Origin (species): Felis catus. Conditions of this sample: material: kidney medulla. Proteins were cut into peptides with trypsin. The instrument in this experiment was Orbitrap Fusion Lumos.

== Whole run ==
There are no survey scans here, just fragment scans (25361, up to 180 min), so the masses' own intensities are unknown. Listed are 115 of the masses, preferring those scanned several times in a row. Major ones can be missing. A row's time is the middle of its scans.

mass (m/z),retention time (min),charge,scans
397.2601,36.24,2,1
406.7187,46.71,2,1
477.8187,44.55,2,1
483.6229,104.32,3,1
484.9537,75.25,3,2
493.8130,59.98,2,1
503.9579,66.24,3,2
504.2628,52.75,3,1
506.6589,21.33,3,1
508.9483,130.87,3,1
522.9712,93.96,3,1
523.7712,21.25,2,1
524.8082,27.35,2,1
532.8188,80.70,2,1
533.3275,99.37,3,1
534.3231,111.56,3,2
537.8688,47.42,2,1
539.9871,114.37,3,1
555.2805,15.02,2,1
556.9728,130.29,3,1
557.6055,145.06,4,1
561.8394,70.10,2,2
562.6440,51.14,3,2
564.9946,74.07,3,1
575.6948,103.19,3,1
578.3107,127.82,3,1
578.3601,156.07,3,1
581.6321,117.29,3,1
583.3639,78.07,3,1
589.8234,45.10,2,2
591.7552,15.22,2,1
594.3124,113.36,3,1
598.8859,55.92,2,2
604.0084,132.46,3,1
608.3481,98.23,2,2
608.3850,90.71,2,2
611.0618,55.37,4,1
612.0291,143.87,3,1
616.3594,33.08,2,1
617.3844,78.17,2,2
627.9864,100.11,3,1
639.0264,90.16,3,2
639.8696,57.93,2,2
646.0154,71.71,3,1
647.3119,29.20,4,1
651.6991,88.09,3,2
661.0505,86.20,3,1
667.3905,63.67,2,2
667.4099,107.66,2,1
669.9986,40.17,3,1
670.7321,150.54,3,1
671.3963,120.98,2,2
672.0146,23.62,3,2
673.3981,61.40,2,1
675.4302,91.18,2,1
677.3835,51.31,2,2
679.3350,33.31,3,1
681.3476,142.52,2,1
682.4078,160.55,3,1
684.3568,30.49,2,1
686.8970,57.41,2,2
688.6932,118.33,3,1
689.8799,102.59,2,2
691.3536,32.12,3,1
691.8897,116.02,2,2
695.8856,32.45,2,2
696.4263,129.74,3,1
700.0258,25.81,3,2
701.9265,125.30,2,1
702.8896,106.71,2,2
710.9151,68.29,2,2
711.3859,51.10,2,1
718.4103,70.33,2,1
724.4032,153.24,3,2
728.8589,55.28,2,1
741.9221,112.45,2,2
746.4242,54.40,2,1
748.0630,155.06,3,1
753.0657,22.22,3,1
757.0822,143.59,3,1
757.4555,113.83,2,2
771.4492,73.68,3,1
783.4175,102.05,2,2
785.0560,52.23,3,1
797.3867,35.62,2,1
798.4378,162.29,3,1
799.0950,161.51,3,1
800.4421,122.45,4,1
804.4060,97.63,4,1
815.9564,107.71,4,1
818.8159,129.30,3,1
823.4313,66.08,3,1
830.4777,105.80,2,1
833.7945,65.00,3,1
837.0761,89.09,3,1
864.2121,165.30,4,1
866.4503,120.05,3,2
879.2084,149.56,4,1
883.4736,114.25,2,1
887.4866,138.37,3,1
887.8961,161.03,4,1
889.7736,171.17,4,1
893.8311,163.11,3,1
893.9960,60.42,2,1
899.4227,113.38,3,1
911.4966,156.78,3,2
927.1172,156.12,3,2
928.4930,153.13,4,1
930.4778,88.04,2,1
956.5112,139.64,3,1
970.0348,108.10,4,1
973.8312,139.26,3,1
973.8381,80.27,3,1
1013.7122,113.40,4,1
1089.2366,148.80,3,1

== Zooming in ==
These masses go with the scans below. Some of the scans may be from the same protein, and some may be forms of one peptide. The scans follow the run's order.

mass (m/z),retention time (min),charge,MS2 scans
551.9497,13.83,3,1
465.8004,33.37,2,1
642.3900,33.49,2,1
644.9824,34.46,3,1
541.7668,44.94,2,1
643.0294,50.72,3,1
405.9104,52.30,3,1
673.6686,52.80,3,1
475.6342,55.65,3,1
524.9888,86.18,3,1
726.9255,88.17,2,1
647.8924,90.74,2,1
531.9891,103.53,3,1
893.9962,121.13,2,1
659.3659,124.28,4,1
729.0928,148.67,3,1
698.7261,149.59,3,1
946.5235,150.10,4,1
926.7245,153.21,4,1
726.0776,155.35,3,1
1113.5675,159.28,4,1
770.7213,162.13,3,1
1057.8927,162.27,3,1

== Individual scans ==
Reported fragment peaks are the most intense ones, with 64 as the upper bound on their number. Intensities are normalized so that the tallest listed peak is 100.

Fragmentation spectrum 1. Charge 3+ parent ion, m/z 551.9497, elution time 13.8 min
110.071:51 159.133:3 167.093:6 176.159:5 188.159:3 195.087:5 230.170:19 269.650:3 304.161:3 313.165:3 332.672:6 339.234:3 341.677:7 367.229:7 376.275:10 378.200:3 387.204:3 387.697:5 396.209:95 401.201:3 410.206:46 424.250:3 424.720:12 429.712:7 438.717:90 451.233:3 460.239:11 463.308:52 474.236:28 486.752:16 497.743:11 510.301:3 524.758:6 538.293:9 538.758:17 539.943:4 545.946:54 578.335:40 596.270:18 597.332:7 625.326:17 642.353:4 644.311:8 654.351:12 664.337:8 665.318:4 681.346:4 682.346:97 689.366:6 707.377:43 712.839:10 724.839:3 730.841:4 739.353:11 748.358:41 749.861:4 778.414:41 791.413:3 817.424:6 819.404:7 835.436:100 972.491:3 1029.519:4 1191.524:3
Labelled peaks: {"y1 +K[TMT6plex]": 376.275, "y2 +S": 463.308, "y3 +D": 578.335, "y4 +E": 707.377, "y5 +A": 778.414, "y6 +G": 835.436, "y7 +H": 972.491, "y7++": 486.752, "y8 +G": 1029.519, "y11++ +GNS": 644.311, "b1 +[TMT6plex]-H": 367.229, "b2 +G": 424.250, "b3 +N": 538.293, "b3++": 269.650, "b4 +S": 625.326, "b4++": 313.165, "b5 +G": 682.346, "b5++": 341.677, "b6 +H": 819.404, "b6++": 410.206, "b7++ +G": 438.717, "b8++ +A": 474.236, "b9++ +E": 538.758, "b10 +D": 1191.524, "b10++": 596.270, "y4-H2O": 689.366, "y6-H2O": 817.424, "b4-H2O++": 304.161, "b5-H2O": 664.337, "b5-NH3": 665.318, "b5-H2O++": 332.672, "b6-H2O++": 401.201, "b7-H2O++": 429.712, "a1": 339.234, "a3": 510.301, "a4": 597.332, "a5": 654.351, "a6": 791.413, "p-H2O+++": 545.946, "int GH-CO": 167.093, "int GH": 195.087, "imm. H": 110.071, "tag ion": 230.170}
Proposed peptides:
  [TMT6plex]-HGNSGHGAEDSK[TMT6plex]	very high, 99%
Protein: Serum amyloid A protein (SAA1, P19707)

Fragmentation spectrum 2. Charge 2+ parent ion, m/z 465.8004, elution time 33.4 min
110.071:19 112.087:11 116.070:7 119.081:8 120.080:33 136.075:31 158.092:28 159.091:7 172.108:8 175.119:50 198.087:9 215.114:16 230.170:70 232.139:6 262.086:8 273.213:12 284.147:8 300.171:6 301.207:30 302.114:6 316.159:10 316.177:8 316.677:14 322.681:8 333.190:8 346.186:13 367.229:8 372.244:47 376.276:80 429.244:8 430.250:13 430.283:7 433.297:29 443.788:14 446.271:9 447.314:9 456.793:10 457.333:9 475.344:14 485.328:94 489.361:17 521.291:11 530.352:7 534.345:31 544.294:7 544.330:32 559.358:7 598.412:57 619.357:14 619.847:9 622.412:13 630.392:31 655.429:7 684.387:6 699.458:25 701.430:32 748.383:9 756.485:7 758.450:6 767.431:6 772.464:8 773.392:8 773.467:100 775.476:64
Labelled peaks: {"y1 +R": 175.119, "y2 +G": 232.139, "y3 +T": 333.190, "y4 +L": 446.271, "y5 +L": 559.358, "y6 +A": 630.392, "b1 +[TMT6plex]-A": 301.207, "b2 +A": 372.244, "b3 +L": 485.328, "b4 +L": 598.412, "b5 +T": 699.458, "b6 +G": 756.485, "y1-NH3": 158.092, "y2-NH3": 215.114, "y3-NH3": 316.159, "y4-NH3": 429.244, "a1": 273.213, "a3": 457.333, "p-H2O++": 456.793, "imm. R-NH3": 112.087, "tag ion": 230.170}
Proposed peptides:
  [TMT6plex]-AALLTGR	very high, 99%
Protein: N-acetylgalactosamine-6-sulfatase (GALNS, A0ABI7WMC6)

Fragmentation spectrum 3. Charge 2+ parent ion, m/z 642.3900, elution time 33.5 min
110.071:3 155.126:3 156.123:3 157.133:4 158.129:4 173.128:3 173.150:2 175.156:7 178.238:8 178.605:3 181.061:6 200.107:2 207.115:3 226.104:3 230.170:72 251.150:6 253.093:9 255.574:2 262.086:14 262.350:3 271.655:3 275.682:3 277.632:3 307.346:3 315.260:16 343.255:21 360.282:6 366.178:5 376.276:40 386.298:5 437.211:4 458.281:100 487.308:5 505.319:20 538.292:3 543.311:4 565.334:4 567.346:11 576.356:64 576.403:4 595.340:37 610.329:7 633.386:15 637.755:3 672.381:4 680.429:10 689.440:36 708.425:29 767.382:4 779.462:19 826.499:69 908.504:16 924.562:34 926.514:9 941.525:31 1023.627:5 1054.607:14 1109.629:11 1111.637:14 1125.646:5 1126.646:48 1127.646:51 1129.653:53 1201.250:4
Labelled peaks: {"y1 +K[TMT6plex]": 376.276, "y2 +E": 505.319, "y3 +A": 576.356, "y4 +L": 689.440, "y5 +H": 826.499, "y6 +D": 941.525, "b1 +[TMT6plex]-L": 343.255, "b2 +D": 458.281, "b3 +H": 595.340, "b4 +L": 708.425, "b5 +A": 779.462, "b6 +E": 908.504, "y2-H2O": 487.308, "a1": 315.260, "a3": 567.346, "a4": 680.429, "p-H2O++": 633.386, "int HL": 251.150, "int DH": 253.093, "int DHL": 366.178, "int DHLA": 437.211, "imm. H": 110.071, "tag ion": 230.170}
Proposed peptides:
  [TMT6plex]-LDHLAEK[TMT6plex]	very high, 99%
Protein: Actinin alpha 4 (ACTN4, A0ABI8AA22)

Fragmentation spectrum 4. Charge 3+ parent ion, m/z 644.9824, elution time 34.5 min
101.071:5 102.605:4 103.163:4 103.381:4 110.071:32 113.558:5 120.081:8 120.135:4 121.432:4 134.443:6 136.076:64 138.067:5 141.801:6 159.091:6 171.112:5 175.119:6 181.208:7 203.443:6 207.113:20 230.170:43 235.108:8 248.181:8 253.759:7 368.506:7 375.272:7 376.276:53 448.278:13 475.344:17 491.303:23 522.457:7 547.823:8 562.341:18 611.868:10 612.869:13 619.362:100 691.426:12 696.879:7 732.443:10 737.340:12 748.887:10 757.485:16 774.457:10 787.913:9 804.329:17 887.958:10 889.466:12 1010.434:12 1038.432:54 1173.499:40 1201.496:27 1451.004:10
Labelled peaks: {"y1 +K[TMT6plex]": 376.276, "y2 +D": 491.303, "y3 +A": 562.341, "y4 +G": 619.362, "y5 +I": 732.443, "y11++": 748.887, "b2 +AY": 235.108, "b9": 1038.432, "b10 +Y": 1201.496, "a2": 207.113, "a9": 1010.434, "a10": 1173.499, "int IG": 171.112, "imm. Y": 136.076, "tag ion": 230.170}
Proposed peptides:
  AYSDMREANYIGADK[TMT6plex]	very high, 99%
Protein: Serum amyloid A protein (SAA1, P19707)

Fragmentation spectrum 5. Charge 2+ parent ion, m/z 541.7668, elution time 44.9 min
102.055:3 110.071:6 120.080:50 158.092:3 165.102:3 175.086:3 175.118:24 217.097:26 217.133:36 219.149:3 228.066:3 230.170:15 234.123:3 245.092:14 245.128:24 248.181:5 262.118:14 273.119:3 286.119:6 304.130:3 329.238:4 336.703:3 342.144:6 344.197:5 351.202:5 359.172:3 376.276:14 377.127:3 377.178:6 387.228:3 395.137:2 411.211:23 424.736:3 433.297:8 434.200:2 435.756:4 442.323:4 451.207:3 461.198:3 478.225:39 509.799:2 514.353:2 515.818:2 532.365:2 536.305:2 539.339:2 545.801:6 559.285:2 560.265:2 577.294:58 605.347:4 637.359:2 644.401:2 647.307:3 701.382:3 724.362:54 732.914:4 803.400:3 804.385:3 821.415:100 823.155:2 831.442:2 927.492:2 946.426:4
Labelled peaks: nothing assigned
Proposed peptides: unknown

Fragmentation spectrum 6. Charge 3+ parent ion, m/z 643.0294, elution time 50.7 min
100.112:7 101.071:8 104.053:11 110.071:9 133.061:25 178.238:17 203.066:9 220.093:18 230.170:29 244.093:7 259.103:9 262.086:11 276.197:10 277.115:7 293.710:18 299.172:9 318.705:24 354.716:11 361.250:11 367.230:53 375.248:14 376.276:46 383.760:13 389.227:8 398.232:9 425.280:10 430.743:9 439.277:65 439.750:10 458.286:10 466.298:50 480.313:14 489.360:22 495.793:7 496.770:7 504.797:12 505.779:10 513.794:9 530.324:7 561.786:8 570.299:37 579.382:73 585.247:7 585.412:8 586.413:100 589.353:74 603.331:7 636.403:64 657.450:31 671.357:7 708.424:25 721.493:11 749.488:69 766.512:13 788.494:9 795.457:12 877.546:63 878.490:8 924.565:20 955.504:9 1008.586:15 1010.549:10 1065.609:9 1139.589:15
Labelled peaks: {"y1 +K[TMT6plex]": 376.276, "y2 +L": 489.360, "y3 +P": 586.413, "y3++": 293.710, "y4 +A": 657.450, "y5 +M": 788.494, "b1 +[TMT6plex]-H": 367.230, "b2 +L": 480.313, "b3 +V": 579.382, "b4 +E": 708.424, "b4++": 354.716, "b5 +S": 795.457, "b5++": 398.232, "b7 +TN": 1010.549, "b7++": 505.779, "b8 +E": 1139.589, "b8++": 570.299, "b5-H2O++": 389.227, "b6-H2O": 878.490, "b6-H2O++": 439.750, "b7-H2O++": 496.770, "b8-NH3++": 561.786, "int NE": 244.093, "imm. M": 104.053, "imm. H": 110.071, "tag ion": 230.170}
Proposed peptides:
  [TMT6plex]-HLVESTNEMAPLK[TMT6plex]	very high, 99%
Protein: UDP-glucose glycoprotein glucosyltransferase 1 (UGGT1, A0ABI7YAP5)

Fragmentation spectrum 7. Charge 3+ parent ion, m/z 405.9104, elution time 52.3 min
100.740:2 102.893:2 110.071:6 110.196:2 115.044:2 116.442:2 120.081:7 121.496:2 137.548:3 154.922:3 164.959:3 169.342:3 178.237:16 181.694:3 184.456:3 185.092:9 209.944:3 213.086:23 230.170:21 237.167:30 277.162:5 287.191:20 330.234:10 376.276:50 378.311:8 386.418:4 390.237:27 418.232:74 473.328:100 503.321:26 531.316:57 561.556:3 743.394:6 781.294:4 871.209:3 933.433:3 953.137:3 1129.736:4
Labelled peaks: {"y1 +K[TMT6plex]": 376.276, "y2 +P": 473.328, "y2++": 237.167, "b1 +[TMT6plex]-G": 287.191, "b2 +M": 418.232, "b3 +L": 531.316, "b5 +PD": 743.394, "a2": 390.237, "a3": 503.321, "int PD-CO": 185.092, "int PD": 213.086, "tag ion": 230.170}
Proposed peptides:
  [TMT6plex]-GMLPDPK[TMT6plex]	high, 95%
Protein: ADP/ATP translocase (SLC25A4, A0ABI7VVB8)

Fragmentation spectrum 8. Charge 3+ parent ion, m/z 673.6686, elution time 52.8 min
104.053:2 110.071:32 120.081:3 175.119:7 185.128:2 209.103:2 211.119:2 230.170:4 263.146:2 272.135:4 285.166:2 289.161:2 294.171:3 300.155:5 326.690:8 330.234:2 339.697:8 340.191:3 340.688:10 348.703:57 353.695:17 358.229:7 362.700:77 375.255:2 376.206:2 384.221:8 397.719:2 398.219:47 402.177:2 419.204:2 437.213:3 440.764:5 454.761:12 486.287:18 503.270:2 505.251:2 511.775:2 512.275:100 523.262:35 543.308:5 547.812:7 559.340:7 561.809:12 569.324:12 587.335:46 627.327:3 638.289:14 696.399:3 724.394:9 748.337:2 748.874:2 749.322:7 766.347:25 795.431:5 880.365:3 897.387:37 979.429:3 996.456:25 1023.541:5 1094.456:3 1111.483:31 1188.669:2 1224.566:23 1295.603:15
Labelled peaks: {"y1 +R": 175.119, "y2 +N": 289.161, "y4 +SF": 523.262, "y5 +D": 638.289, "y6 +Q": 766.347, "y7 +M": 897.387, "y8 +V": 996.456, "y9 +D": 1111.483, "y10 +L": 1224.566, "y11 +A": 1295.603, "b1 +[TMT6plex]-Q": 358.229, "b2 +Q": 486.287, "b3 +T": 587.335, "b4 +H": 724.394, "b4++": 362.700, "b5 +A": 795.431, "b5++": 398.219, "b6++ +L": 454.761, "b7 +D": 1023.541, "b7++": 512.275, "b8++ +V": 561.809, "b9++ +M": 627.327, "b11++ +QD": 748.874, "y2-NH3": 272.135, "y3-NH3": 419.204, "y4-H2O": 505.251, "y6-H2O": 748.337, "y6-NH3": 749.322, "y7-NH3": 880.365, "y8-NH3": 979.429, "y9-NH3": 1094.456, "b3-H2O": 569.324, "b4-H2O++": 353.695, "b7-H2O++": 503.270, "a1": 330.234, "a3": 559.340, "a4": 696.399, "int AL": 185.128, "int HA": 209.103, "int ALD": 300.155, "int HALD": 437.213, "imm. M": 104.053, "imm. H": 110.071, "imm. F": 120.081, "tag ion": 230.170}
Proposed peptides:
  [TMT6plex]-QQTHALDVMQDSFNR	very high, 99%
Protein: Clusterin (CLU, A0ABI7ZKA1)

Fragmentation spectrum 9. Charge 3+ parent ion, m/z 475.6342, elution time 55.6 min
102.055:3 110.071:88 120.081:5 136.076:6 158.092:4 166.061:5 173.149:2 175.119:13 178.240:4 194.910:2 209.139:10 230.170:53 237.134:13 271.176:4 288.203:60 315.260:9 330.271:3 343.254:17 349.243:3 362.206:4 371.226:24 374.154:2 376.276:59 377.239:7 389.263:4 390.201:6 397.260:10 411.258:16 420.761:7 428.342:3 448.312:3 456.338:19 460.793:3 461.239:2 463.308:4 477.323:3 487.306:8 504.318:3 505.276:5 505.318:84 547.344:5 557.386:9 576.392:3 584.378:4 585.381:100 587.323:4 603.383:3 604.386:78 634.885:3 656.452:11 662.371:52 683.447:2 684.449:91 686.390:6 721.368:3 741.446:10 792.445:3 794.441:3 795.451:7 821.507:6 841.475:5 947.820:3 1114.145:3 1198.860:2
Labelled peaks: {"y1 +K[TMT6plex]": 376.276, "y2 +E": 505.318, "y3 +V": 604.386, "y4 +H": 741.446, "y4++": 371.226, "y5++ +V": 420.761, "b1 +[TMT6plex]-I": 343.254, "b2 +I": 456.338, "b3 +E": 585.381, "b4 +V": 684.449, "b5 +H": 821.507, "b5++": 411.258, "b6++ +V": 460.793, "y2-H2O": 487.306, "a1": 315.260, "a2": 428.342, "a3": 557.386, "a4": 656.452, "int VH-CO": 209.139, "int VH": 237.134, "imm. E": 102.055, "imm. H": 110.071, "tag ion": 230.170}
Proposed peptides:
  [TMT6plex]-IIEVHVEK[TMT6plex]	very high, 99%
Protein: DnaJ heat shock protein family (Hsp40) member A4 (DNAJA4, A0ABI7Z2N4)

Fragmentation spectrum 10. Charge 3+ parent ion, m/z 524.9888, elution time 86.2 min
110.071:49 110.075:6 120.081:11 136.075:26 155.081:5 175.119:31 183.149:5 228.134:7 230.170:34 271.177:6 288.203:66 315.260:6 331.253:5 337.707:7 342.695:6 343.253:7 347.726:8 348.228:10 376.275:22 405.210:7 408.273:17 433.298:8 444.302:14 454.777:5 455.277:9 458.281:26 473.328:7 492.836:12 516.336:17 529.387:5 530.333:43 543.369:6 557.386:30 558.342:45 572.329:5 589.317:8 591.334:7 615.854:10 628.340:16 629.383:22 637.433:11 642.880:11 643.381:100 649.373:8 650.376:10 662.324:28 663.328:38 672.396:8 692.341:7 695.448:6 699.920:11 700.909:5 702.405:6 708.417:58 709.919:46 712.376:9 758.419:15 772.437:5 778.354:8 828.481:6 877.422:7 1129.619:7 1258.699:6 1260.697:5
Labelled peaks: {"y1 +R": 175.119, "y2 +L": 288.203, "y6": 758.419, "y7++ +K[TMT6plex]": 558.342, "y8++ +D": 615.854, "b1 +[TMT6plex]-L": 343.253, "b2 +D": 458.281, "b3++ +K[TMT6plex]": 408.273, "b5++ +PF": 530.333, "b7++ +PE": 643.381, "b8++ +L": 699.920, "y2-NH3": 271.177, "a1": 315.260, "imm. F": 120.081, "tag ion": 230.170}
Proposed peptides:
  [TMT6plex]-LDK[TMT6plex]PFPELR	very high, 99%
Protein: NEDD8-activating enzyme E1 regulatory subunit (NAE1, A0ABI7W4F6)

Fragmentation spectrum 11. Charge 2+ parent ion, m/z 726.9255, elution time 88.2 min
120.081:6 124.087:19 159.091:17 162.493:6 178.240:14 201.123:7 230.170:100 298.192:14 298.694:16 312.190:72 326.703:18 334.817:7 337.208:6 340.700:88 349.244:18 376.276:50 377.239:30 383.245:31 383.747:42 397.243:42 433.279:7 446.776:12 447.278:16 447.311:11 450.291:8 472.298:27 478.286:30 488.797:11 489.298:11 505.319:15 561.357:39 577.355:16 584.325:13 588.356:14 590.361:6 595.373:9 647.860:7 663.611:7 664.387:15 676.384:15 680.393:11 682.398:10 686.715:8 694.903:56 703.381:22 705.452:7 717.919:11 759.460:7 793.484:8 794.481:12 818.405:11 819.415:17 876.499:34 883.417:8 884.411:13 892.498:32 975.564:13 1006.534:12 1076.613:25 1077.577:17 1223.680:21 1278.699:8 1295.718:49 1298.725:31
Labelled peaks: {"y1 +K[TMT6plex]": 376.276, "y3 +QG": 561.357, "y4 +D": 676.384, "y6 +LS": 876.499, "y7 +V": 975.564, "y8 +T": 1076.613, "b1 +[TMT6plex]-F": 377.239, "b2 +T": 478.286, "b3 +V": 577.355, "b6 +LSD": 892.498, "b8 +QG": 1077.577, "b5-H2O": 759.460, "a1": 349.244, "a2": 450.291, "p-H2O++": 717.919, "imm. F": 120.081, "tag ion": 230.170}
Proposed peptides:
  [TMT6plex]-FTVLSDQGK[TMT6plex]	low, 50%
  [TMT6plex]-FTVLDSQGK[TMT6plex]	very low, 25%
The peaks leave doubt about the order of one residue pair.

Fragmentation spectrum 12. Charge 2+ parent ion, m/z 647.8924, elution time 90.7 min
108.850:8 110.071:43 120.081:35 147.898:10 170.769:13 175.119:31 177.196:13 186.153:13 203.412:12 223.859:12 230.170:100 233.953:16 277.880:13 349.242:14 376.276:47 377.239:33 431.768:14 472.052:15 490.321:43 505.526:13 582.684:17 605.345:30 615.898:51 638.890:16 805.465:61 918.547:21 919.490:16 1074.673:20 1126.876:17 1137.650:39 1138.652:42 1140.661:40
Labelled peaks: {"y1 +K[TMT6plex]": 376.276, "y3 +DN": 605.345, "y6 +ISI": 918.547, "b1 +[TMT6plex]-F": 377.239, "b2 +I": 490.321, "b5 +SID": 805.465, "a1": 349.242, "p-H2O++": 638.890, "imm. F": 120.081, "tag ion": 230.170}
Proposed peptides:
  [TMT6plex]-FISIDNK[TMT6plex]	high, 95%
Protein: Renalase, FAD dependent amine oxidase (RNLS, A0ABI7WAI1)

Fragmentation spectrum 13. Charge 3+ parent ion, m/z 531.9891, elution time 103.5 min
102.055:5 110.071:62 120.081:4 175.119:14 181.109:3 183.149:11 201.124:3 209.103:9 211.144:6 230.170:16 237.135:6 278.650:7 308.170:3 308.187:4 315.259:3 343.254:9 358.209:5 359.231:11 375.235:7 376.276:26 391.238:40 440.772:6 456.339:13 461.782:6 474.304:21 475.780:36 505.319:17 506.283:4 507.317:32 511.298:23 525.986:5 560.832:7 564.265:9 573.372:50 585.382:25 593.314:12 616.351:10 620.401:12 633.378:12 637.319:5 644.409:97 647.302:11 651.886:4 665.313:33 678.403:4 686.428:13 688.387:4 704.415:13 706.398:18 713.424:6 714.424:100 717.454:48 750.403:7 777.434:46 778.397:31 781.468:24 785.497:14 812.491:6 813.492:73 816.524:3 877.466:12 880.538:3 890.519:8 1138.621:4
Labelled peaks: {"y1 +R": 175.119, "y3 +TV": 375.235, "y4 +V": 474.304, "y5 +V": 573.372, "y6 +A": 644.409, "y7 +H": 781.468, "y7++": 391.238, "y8 +V": 880.538, "y8++": 440.772, "y10 +EE": 1138.621, "b1 +[TMT6plex]-L": 343.254, "b2 +I": 456.339, "b3 +E": 585.382, "b4 +E": 714.424, "b5 +V": 813.492, "b6++ +H": 475.780, "b7++ +A": 511.298, "b8++ +V": 560.832, "y3-NH3": 358.209, "b10-H2O++": 651.886, "a1": 315.259, "a4": 686.428, "a5": 785.497, "p-H2O+++": 525.986, "int HA-CO": 181.109, "int VT": 201.124, "int HA": 209.103, "int VH": 237.135, "int VHA": 308.170, "imm. E": 102.055, "imm. H": 110.071, "tag ion": 230.170}
Proposed peptides:
  [TMT6plex]-LIEEVHAVVTVR	very high, 99%
Protein: AP complex subunit sigma (AP2S1, A0ABI8AFR8)

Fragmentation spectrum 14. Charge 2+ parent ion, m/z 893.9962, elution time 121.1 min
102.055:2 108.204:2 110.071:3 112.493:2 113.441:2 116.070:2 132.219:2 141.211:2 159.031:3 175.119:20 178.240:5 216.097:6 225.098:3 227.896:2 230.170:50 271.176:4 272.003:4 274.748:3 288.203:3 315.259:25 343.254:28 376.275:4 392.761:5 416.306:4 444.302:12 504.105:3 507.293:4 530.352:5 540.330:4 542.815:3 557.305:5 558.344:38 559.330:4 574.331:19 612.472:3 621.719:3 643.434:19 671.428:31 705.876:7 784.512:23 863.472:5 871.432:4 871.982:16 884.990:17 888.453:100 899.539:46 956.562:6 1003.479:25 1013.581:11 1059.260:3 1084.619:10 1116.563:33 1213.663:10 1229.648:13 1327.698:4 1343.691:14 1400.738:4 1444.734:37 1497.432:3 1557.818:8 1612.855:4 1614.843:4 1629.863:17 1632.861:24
Labelled peaks: {"y1 +R": 175.119, "y2 +L": 288.203, "y5 +NTA": 574.331, "y9": 888.453, "y10 +D": 1003.479, "y11 +L": 1116.563, "y12 +I": 1229.648, "y13 +N": 1343.691, "y14 +T": 1444.734, "b1 +[TMT6plex]-L": 343.254, "b2 +T": 444.302, "b3 +N": 558.344, "b4 +I": 671.428, "b5 +L": 784.512, "b6 +D": 899.539, "b7 +G": 956.562, "b8 +G": 1013.581, "b9 +A": 1084.619, "b10 +E": 1213.663, "b11 +N": 1327.698, "y2-NH3": 271.176, "y5-NH3": 557.305, "y9-NH3": 871.432, "b3-H2O": 540.330, "a1": 315.259, "a2": 416.306, "a3": 530.352, "a4": 643.434, "p-H2O++": 884.990, "int TN": 216.097, "imm. E": 102.055, "tag ion": 230.170}
Proposed peptides:
  [TMT6plex]-LTNILDGGAENTALR	very high, 99%
Protein: Acyl-coenzyme A oxidase (ACOX2, A0ABI7YSE2)

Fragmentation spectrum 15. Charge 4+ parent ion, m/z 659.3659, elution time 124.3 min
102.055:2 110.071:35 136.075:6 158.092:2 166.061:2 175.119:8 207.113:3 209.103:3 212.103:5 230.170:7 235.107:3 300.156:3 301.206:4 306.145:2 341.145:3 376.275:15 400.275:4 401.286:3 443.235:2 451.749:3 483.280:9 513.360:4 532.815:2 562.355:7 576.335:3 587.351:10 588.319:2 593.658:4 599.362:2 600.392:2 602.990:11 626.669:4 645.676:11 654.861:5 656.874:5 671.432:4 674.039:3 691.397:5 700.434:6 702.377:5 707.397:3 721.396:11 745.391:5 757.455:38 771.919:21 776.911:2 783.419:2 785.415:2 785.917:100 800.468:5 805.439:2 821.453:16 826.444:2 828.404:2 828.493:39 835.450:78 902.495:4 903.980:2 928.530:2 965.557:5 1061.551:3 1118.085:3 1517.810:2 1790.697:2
Labelled peaks: {"y1 +R": 175.119, "y3 +LL": 401.286, "y5 +GE": 587.351, "y6 +L": 700.434, "y7 +G": 757.455, "y8 +A": 828.493, "y9 +H": 965.557, "y9++": 483.280, "y10++ +V": 532.815, "y19++": 1061.551, "y20++ +L": 1118.085, "b1 +[TMT6plex]-A": 301.206, "b2 +V": 400.275, "b3 +L": 513.360, "b4 +S": 600.392, "b5 +A": 671.432, "b6 +E": 800.468, "b7 +Q": 928.530, "b9++ +LR": 599.362, "b10++ +D": 656.874, "b11++ +E": 721.396, "b12++ +E": 785.917, "b13++ +V": 835.450, "b14++ +H": 903.980, "b14+++": 602.990, "b15+++ +A": 626.669, "b16+++ +G": 645.676, "b18+++ +LG": 702.377, "b19+++ +E": 745.391, "y1-NH3": 158.092, "b12-H2O++": 776.911, "b13-H2O++": 826.444, "p-H2O++++": 654.861, "int HA": 209.103, "int LGE": 300.156, "imm. E": 102.055, "imm. H": 110.071, "tag ion": 230.170}
Proposed peptides:
  [TMT6plex]-AVLSAEQLRDEEVHAGLGELLR	very high, 99%
Protein: Serpin H1 (SERPINH1, A0ABI7YBK5)

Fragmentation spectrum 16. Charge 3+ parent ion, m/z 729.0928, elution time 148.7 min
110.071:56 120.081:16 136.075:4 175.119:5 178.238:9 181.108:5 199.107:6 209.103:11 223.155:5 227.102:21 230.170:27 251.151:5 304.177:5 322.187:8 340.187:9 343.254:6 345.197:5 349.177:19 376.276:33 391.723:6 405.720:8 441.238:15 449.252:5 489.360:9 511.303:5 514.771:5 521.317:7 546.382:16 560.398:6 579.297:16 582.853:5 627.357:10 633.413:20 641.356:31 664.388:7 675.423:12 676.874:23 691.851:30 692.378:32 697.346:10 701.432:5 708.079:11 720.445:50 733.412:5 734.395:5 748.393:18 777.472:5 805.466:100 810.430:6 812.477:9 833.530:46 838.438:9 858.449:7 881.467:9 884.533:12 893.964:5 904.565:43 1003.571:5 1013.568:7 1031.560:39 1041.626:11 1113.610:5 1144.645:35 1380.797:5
Labelled peaks: {"y1 +K[TMT6plex]": 376.276, "y2 +L": 489.360, "y3 +G": 546.382, "y4 +S": 633.413, "y5 +S": 720.445, "y6 +L": 833.530, "y7 +A": 904.565, "y8 +H": 1041.626, "y8++": 521.317, "y11 +PEL": 1380.797, "b1 +[TMT6plex]-D": 345.197, "b3 +FS": 579.297, "b4 +L": 692.378, "b5 +L": 805.466, "b7 +PE": 1031.560, "b8 +L": 1144.645, "b9++ +H": 641.356, "b10++ +A": 676.874, "b11++ +L": 733.412, "a4": 664.388, "a5": 777.472, "a7": 1003.571, "int HA-CO": 181.108, "int PE-CO": 199.107, "int HA": 209.103, "int LH-CO": 223.155, "int PE": 227.102, "int LH": 251.151, "int LHA": 322.187, "int LPE": 340.187, "imm. H": 110.071, "imm. F": 120.081, "tag ion": 230.170}
Proposed peptides:
  [TMT6plex]-DFSLLPELHALSSGLK[TMT6plex]	very high, 99%
Protein: Acyl-coenzyme A oxidase (ACOX2, A0ABI7YSE2)

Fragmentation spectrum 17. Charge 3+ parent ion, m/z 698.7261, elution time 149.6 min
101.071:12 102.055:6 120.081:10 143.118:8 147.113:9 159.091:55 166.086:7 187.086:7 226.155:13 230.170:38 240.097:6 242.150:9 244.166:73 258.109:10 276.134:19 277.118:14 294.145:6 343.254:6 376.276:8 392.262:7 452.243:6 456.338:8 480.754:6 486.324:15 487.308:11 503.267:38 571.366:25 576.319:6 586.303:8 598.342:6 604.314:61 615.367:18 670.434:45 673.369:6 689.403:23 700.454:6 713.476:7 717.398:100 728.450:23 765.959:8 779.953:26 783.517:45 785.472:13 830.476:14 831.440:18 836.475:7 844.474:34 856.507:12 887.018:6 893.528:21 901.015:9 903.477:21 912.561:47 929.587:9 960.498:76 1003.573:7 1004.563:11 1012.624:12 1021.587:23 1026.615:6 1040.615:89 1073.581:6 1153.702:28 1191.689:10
Labelled peaks: {"y1 +F": 166.086, "y2 +Q": 294.145, "y5 +K[TMT6plex]EL": 893.528, "y6 +Q": 1021.587, "y8 +GI": 1191.689, "b3 +[TMT6plex]-SAD": 503.267, "b4 +T": 604.314, "b5 +L": 717.398, "b6 +W": 903.477, "b7 +G": 960.498, "b8 +I": 1073.581, "b10++ +QK[TMT6plex]": 779.953, "b11++ +E": 844.474, "b12++ +L": 901.015, "y2-H2O": 276.134, "y2-NH3": 277.118, "y6-H2O": 1003.573, "y6-NH3": 1004.563, "b4-H2O": 586.303, "a4": 576.319, "a5": 689.403, "int IQ": 242.150, "int QK[TMT6plex]": 486.324, "int K[TMT6plex]E": 487.308, "int QK[TMT6plex]E": 615.367, "int IQK[TMT6plex]E": 728.450, "imm. Q": 101.071, "imm. E": 102.055, "imm. F": 120.081, "imm. W": 159.091, "tag ion": 230.170}
Proposed peptides:
  [TMT6plex]-SADTLWGIQK[TMT6plex]ELQF	very high, 99%
Protein: L-lactate dehydrogenase (LDHA, A0ABI7YCM0)

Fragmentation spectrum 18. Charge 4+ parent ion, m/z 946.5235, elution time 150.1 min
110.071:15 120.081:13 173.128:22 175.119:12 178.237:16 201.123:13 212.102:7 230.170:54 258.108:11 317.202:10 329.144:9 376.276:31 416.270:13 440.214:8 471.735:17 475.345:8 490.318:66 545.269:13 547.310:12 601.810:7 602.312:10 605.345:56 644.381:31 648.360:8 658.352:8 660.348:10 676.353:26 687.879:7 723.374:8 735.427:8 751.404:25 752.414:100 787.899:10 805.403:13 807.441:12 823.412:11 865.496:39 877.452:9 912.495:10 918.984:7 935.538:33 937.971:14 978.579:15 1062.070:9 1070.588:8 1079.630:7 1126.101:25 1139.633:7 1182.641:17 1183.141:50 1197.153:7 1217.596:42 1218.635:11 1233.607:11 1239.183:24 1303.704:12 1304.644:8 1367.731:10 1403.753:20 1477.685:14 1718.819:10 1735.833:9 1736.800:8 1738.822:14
Labelled peaks: {"y1 +K[TMT6plex]": 376.276, "y2 +N": 490.318, "y3 +D": 605.345, "y4 +F": 752.414, "y5 +I": 865.496, "y6 +L": 978.579, "b2 +SI": 201.123, "b6": 935.538, "b10++": 687.879, "b16++": 1062.070, "b17++ +Q": 1126.101, "b18++ +L": 1182.641, "b19++ +I": 1239.183, "b21++ +QE": 1367.731, "a2": 173.128, "int PN": 212.102, "int EQ": 258.108, "int QEA": 329.144, "int PNLD": 440.214, "int VDYK[TMT6plex]": 735.427, "imm. H": 110.071, "imm. F": 120.081, "tag ion": 230.170}
Proposed peptides:
  SIVDYK[TMT6plex]PNLDLLEQQHQLIQEALIFDNK[TMT6plex]	very high, 99%
Protein: Actinin alpha 4 (ACTN4, A0ABI8AA22)

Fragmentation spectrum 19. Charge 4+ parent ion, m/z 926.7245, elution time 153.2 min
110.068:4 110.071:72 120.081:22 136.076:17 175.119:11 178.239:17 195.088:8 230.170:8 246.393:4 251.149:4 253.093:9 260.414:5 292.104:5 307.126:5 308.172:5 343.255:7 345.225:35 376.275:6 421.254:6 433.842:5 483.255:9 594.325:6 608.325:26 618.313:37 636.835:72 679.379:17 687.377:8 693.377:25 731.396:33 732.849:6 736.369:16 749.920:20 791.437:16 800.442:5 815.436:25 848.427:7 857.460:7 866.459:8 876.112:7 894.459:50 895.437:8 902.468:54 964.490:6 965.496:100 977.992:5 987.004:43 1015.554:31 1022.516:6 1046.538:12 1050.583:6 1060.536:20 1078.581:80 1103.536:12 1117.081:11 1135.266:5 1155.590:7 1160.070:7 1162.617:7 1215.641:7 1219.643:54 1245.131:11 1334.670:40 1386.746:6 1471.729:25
Labelled peaks: {"y1 +R": 175.119, "y3 +AV": 345.225, "y6 +QVD": 687.377, "y8 +GA": 815.436, "y9 +S": 902.468, "y10 +L": 1015.554, "y11 +F": 1162.617, "y12 +G": 1219.643, "y13 +D": 1334.670, "y14 +H": 1471.729, "y14++": 736.369, "y21++": 1103.536, "y22++ +L": 1160.070, "y24++ +GI": 1245.131, "y25+++ +H": 876.112, "b1 +[TMT6plex]-L": 343.255, "b3 +C[Carbamidomethyl]D": 618.313, "b4 +L": 731.396, "b5 +Y": 894.459, "b6 +A": 965.496, "b7 +L": 1078.581, "b8 +H": 1215.641, "b8++": 608.325, "b9++ +G": 636.835, "b10++ +I": 693.377, "b11++ +L": 749.920, "b12++ +T": 800.442, "b13++ +N": 857.460, "b16++ +SGD": 987.004, "b17++ +F": 1060.536, "b18++ +L": 1117.081, "b12-H2O++": 791.437, "b16-H2O++": 977.992, "a5": 866.459, "a7": 1050.583, "int HG": 195.088, "int LH": 251.149, "int HD": 253.093, "int LHG": 308.172, "int LHGI": 421.254, "imm. H": 110.071, "imm. F": 120.081, "imm. Y": 136.076, "tag ion": 230.170}
Proposed peptides:
  [TMT6plex]-LC[Carbamidomethyl]DLYALHGILTNSGDFLHDGFLSGAQVDAVR	very high, 99%
Protein: Acyl-coenzyme A oxidase (ACOX2, A0ABI7YSE2)

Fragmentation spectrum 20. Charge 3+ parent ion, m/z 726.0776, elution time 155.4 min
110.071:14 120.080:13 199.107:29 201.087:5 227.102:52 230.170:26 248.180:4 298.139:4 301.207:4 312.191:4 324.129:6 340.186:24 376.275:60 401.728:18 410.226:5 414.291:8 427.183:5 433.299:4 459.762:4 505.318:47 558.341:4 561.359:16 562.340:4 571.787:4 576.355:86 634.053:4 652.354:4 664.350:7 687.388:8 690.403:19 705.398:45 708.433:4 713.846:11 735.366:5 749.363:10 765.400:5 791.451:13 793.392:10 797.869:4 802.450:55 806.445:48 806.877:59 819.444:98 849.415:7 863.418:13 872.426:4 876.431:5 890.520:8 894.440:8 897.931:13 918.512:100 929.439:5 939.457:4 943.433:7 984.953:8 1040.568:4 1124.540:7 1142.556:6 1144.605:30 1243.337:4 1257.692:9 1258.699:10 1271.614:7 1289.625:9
Labelled peaks: {"y1 +K[TMT6plex]": 376.275, "y2 +E": 505.318, "y3 +A": 576.355, "y4 +E": 705.398, "y5 +T": 806.445, "y9": 1258.699, "b1 +[TMT6plex]-A": 301.207, "b2 +L": 414.291, "b3 +F": 561.359, "b4 +E": 690.403, "b5 +E": 819.444, "b6 +V": 918.512, "b8 +PE": 1144.605, "b9 +L": 1257.692, "y3-H2O": 558.341, "y4-H2O": 687.388, "a5": 791.451, "a6": 890.520, "int PE-CO": 199.107, "int EA": 201.087, "int PE": 227.102, "int PEL": 340.186, "imm. F": 120.080, "tag ion": 230.170}
Proposed peptides:
  [TMT6plex]-ALFEEVPELLTEAEK[TMT6plex]	very high, 99%
Protein: Bifunctional purine biosynthesis protein ATIC (ATIC, A0ABI7ZRX7)

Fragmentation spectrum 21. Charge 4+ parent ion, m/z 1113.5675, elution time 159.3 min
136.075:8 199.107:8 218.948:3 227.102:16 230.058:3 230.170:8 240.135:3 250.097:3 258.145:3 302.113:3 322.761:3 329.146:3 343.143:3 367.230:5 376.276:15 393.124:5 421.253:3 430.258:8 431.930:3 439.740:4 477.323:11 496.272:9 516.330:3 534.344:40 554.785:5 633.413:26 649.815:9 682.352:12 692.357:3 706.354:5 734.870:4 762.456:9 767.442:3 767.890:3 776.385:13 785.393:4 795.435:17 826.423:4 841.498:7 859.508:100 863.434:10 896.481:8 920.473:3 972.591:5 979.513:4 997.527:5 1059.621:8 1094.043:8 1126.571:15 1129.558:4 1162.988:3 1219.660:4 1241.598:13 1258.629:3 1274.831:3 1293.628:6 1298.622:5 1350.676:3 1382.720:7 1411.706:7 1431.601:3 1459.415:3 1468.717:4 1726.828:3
Labelled peaks: {"y1 +K[TMT6plex]": 376.276, "y2 +T": 477.323, "y3 +G": 534.344, "y4 +V": 633.413, "y5 +E": 762.456, "y6 +P": 859.508, "y6++": 430.258, "y7 +L": 972.591, "y8 +S": 1059.621, "y9 +C[Carbamidomethyl]": 1219.660, "y10 +Y": 1382.720, "b1 +[TMT6plex]-H": 367.230, "b2 +E": 496.272, "b3 +W": 682.352, "b4 +I": 795.435, "b5 +T": 896.481, "b6 +T": 997.527, "b7 +E": 1126.571, "b8 +N[Deamidated]": 1241.598, "b9 +G": 1298.622, "b9++": 649.815, "b10 +I": 1411.706, "b10++": 706.354, "b11 +G": 1468.717, "b11++": 734.870, "b12++ +T": 785.393, "b14++ +VG": 863.434, "b18++": 1094.043, "b19++ +A": 1129.558, "b22++ +QEA": 1293.628, "y3-H2O": 516.330, "y6-H2O": 841.498, "y6-H2O++": 421.253, "b5-H2O++": 439.740, "b6-H2O": 979.513, "b7-H2O++": 554.785, "b12-H2O++": 776.385, "a4": 767.442, "int PE-CO": 199.107, "int PE": 227.102, "int GTV-H2O": 240.135, "int GTV": 258.145, "int AQE": 329.146, "imm. Y": 136.075, "tag ion": 230.170}
Proposed peptides:
  [TMT6plex]-HEWITTEN[Deamidated]GIGTVGISNFAQEALGDVVYC[Carbamidomethyl]SLPEVGTK[TMT6plex]	very high, 98%
Protein: Glycine cleavage system H protein (GCSH, A0ABI7WT39)

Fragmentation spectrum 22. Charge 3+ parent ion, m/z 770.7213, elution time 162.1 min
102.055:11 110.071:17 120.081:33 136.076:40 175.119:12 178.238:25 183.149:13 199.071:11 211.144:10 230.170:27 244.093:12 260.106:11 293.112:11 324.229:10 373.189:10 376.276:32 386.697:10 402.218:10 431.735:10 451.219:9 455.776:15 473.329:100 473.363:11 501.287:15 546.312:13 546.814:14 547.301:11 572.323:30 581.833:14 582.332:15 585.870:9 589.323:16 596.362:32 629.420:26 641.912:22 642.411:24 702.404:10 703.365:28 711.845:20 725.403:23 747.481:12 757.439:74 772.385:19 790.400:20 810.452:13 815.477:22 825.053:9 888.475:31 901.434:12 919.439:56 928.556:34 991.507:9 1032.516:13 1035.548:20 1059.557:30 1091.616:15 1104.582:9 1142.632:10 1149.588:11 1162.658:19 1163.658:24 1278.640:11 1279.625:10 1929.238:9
Labelled peaks: {"y1 +R": 175.119, "y4 +LMQ": 547.301, "y6 +PL": 757.439, "y7 +M": 888.475, "y8 +F": 1035.548, "y9 +N": 1149.588, "y10 +E": 1278.640, "b2 +[TMT6plex]-GD": 402.218, "b3 +V": 501.287, "b4 +A": 572.323, "b5 +M": 703.365, "b6 +S": 790.400, "b7 +E": 919.439, "b8 +I": 1032.516, "b6-H2O": 772.385, "b7-H2O": 901.434, "int PLL": 324.229, "int LMQ": 373.189, "imm. E": 102.055, "imm. F": 120.081, "tag ion": 230.170}
Proposed peptides:
  [TMT6plex]-GDVAMSEIENFMPLLMQR	very high, 99%
Protein: AP complex mu/sigma subunit domain-containing protein (AP1M2, A0ABI8AK83)

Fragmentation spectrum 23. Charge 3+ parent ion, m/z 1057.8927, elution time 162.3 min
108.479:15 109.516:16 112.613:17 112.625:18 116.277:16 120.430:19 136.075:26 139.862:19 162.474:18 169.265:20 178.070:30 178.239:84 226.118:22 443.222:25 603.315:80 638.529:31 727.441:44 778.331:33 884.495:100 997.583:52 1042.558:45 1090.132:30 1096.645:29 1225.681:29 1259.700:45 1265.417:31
Labelled peaks: {"y8": 884.495, "y9 +L": 997.583, "y10 +V": 1096.645, "y11 +Y": 1259.700, "b5": 727.441, "b8 +NSN": 1042.558, "imm. Y": 136.075}
Proposed peptides:
  [TMT6plex]-GPLMVNSNYYAMDLLYVLPTQIQAAR as its M+1 isotope	low, 60%
Protein: Carnitine palmitoyltransferase 1A (A0ABI8ASE5), if the peptide is right

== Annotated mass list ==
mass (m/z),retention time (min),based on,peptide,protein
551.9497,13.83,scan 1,[TMT6plex]-HGNSGHGAEDSK[TMT6plex],SAA1
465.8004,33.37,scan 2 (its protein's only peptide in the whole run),[TMT6plex]-AALLTGR,GALNS (rests on one peptide)
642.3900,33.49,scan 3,[TMT6plex]-LDHLAEK[TMT6plex],ACTN4
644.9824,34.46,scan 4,AYSDMREANYIGADK[TMT6plex],SAA1
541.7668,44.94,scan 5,unlabelled,-
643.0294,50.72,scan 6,[TMT6plex]-HLVESTNEMAPLK[TMT6plex],UGGT1
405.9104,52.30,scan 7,[TMT6plex]-GMLPDPK[TMT6plex],SLC25A4
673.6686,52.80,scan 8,[TMT6plex]-QQTHALDVMQDSFNR,CLU
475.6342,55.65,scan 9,[TMT6plex]-IIEVHVEK[TMT6plex],DNAJA4
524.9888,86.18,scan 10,[TMT6plex]-LDK[TMT6plex]PFPELR,NAE1
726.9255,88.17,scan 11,[TMT6plex]-FTVLSDQGK[TMT6plex] (uncertain),-
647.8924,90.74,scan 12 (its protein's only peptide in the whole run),[TMT6plex]-FISIDNK[TMT6plex],RNLS (rests on one peptide)
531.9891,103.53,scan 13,[TMT6plex]-LIEEVHAVVTVR,AP2S1
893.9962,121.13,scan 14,[TMT6plex]-LTNILDGGAENTALR,ACOX2
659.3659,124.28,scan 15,[TMT6plex]-AVLSAEQLRDEEVHAGLGELLR,SERPINH1
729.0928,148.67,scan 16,[TMT6plex]-DFSLLPELHALSSGLK[TMT6plex],ACOX2
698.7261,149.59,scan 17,[TMT6plex]-SADTLWGIQK[TMT6plex]ELQF,LDHA
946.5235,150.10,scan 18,SIVDYK[TMT6plex]PNLDLLEQQHQLIQEALIFDNK[TMT6plex],ACTN4
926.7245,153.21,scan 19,[TMT6plex]-LC[Carbamidomethyl]DLYALHGILTNSGDFLHDGFLSGAQVDAVR,ACOX2
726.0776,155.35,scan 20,[TMT6plex]-ALFEEVPELLTEAEK[TMT6plex],ATIC
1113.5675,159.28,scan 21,[TMT6plex]-HEWITTEN[Deamidated]GIGTVGISNFAQEALGDVVYC[Carbamidomethyl]SLPEVGTK[TMT6plex],GCSH
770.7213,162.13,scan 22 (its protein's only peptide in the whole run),[TMT6plex]-GDVAMSEIENFMPLLMQR,AP1M2 (rests on one peptide)
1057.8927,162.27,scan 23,[TMT6plex]-GPLMVNSNYYAMDLLYVLPTQIQAAR as its M+1 isotope (uncertain),"Carnitine palmitoyltransferase 1A (A0ABI8ASE5), if the peptide is right"

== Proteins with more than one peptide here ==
- Scans 1 and 4: 2 peptides of Serum amyloid A protein (SAA1, P19707). These scans cover residues 37-51 and 91-102 of its 129 residues.
- Scans 3 and 18: 2 peptides of Actinin alpha 4 (ACTN4, A0ABI8AA22). These scans cover residues 524-530 and 809-836 of its 1078 residues.
- Scans 14, 16 and 19: 3 peptides of Acyl-coenzyme A oxidase (ACOX2, A0ABI7YSE2). These scans cover residues 36-50, 379-394 and 575-606 of its 681 residues.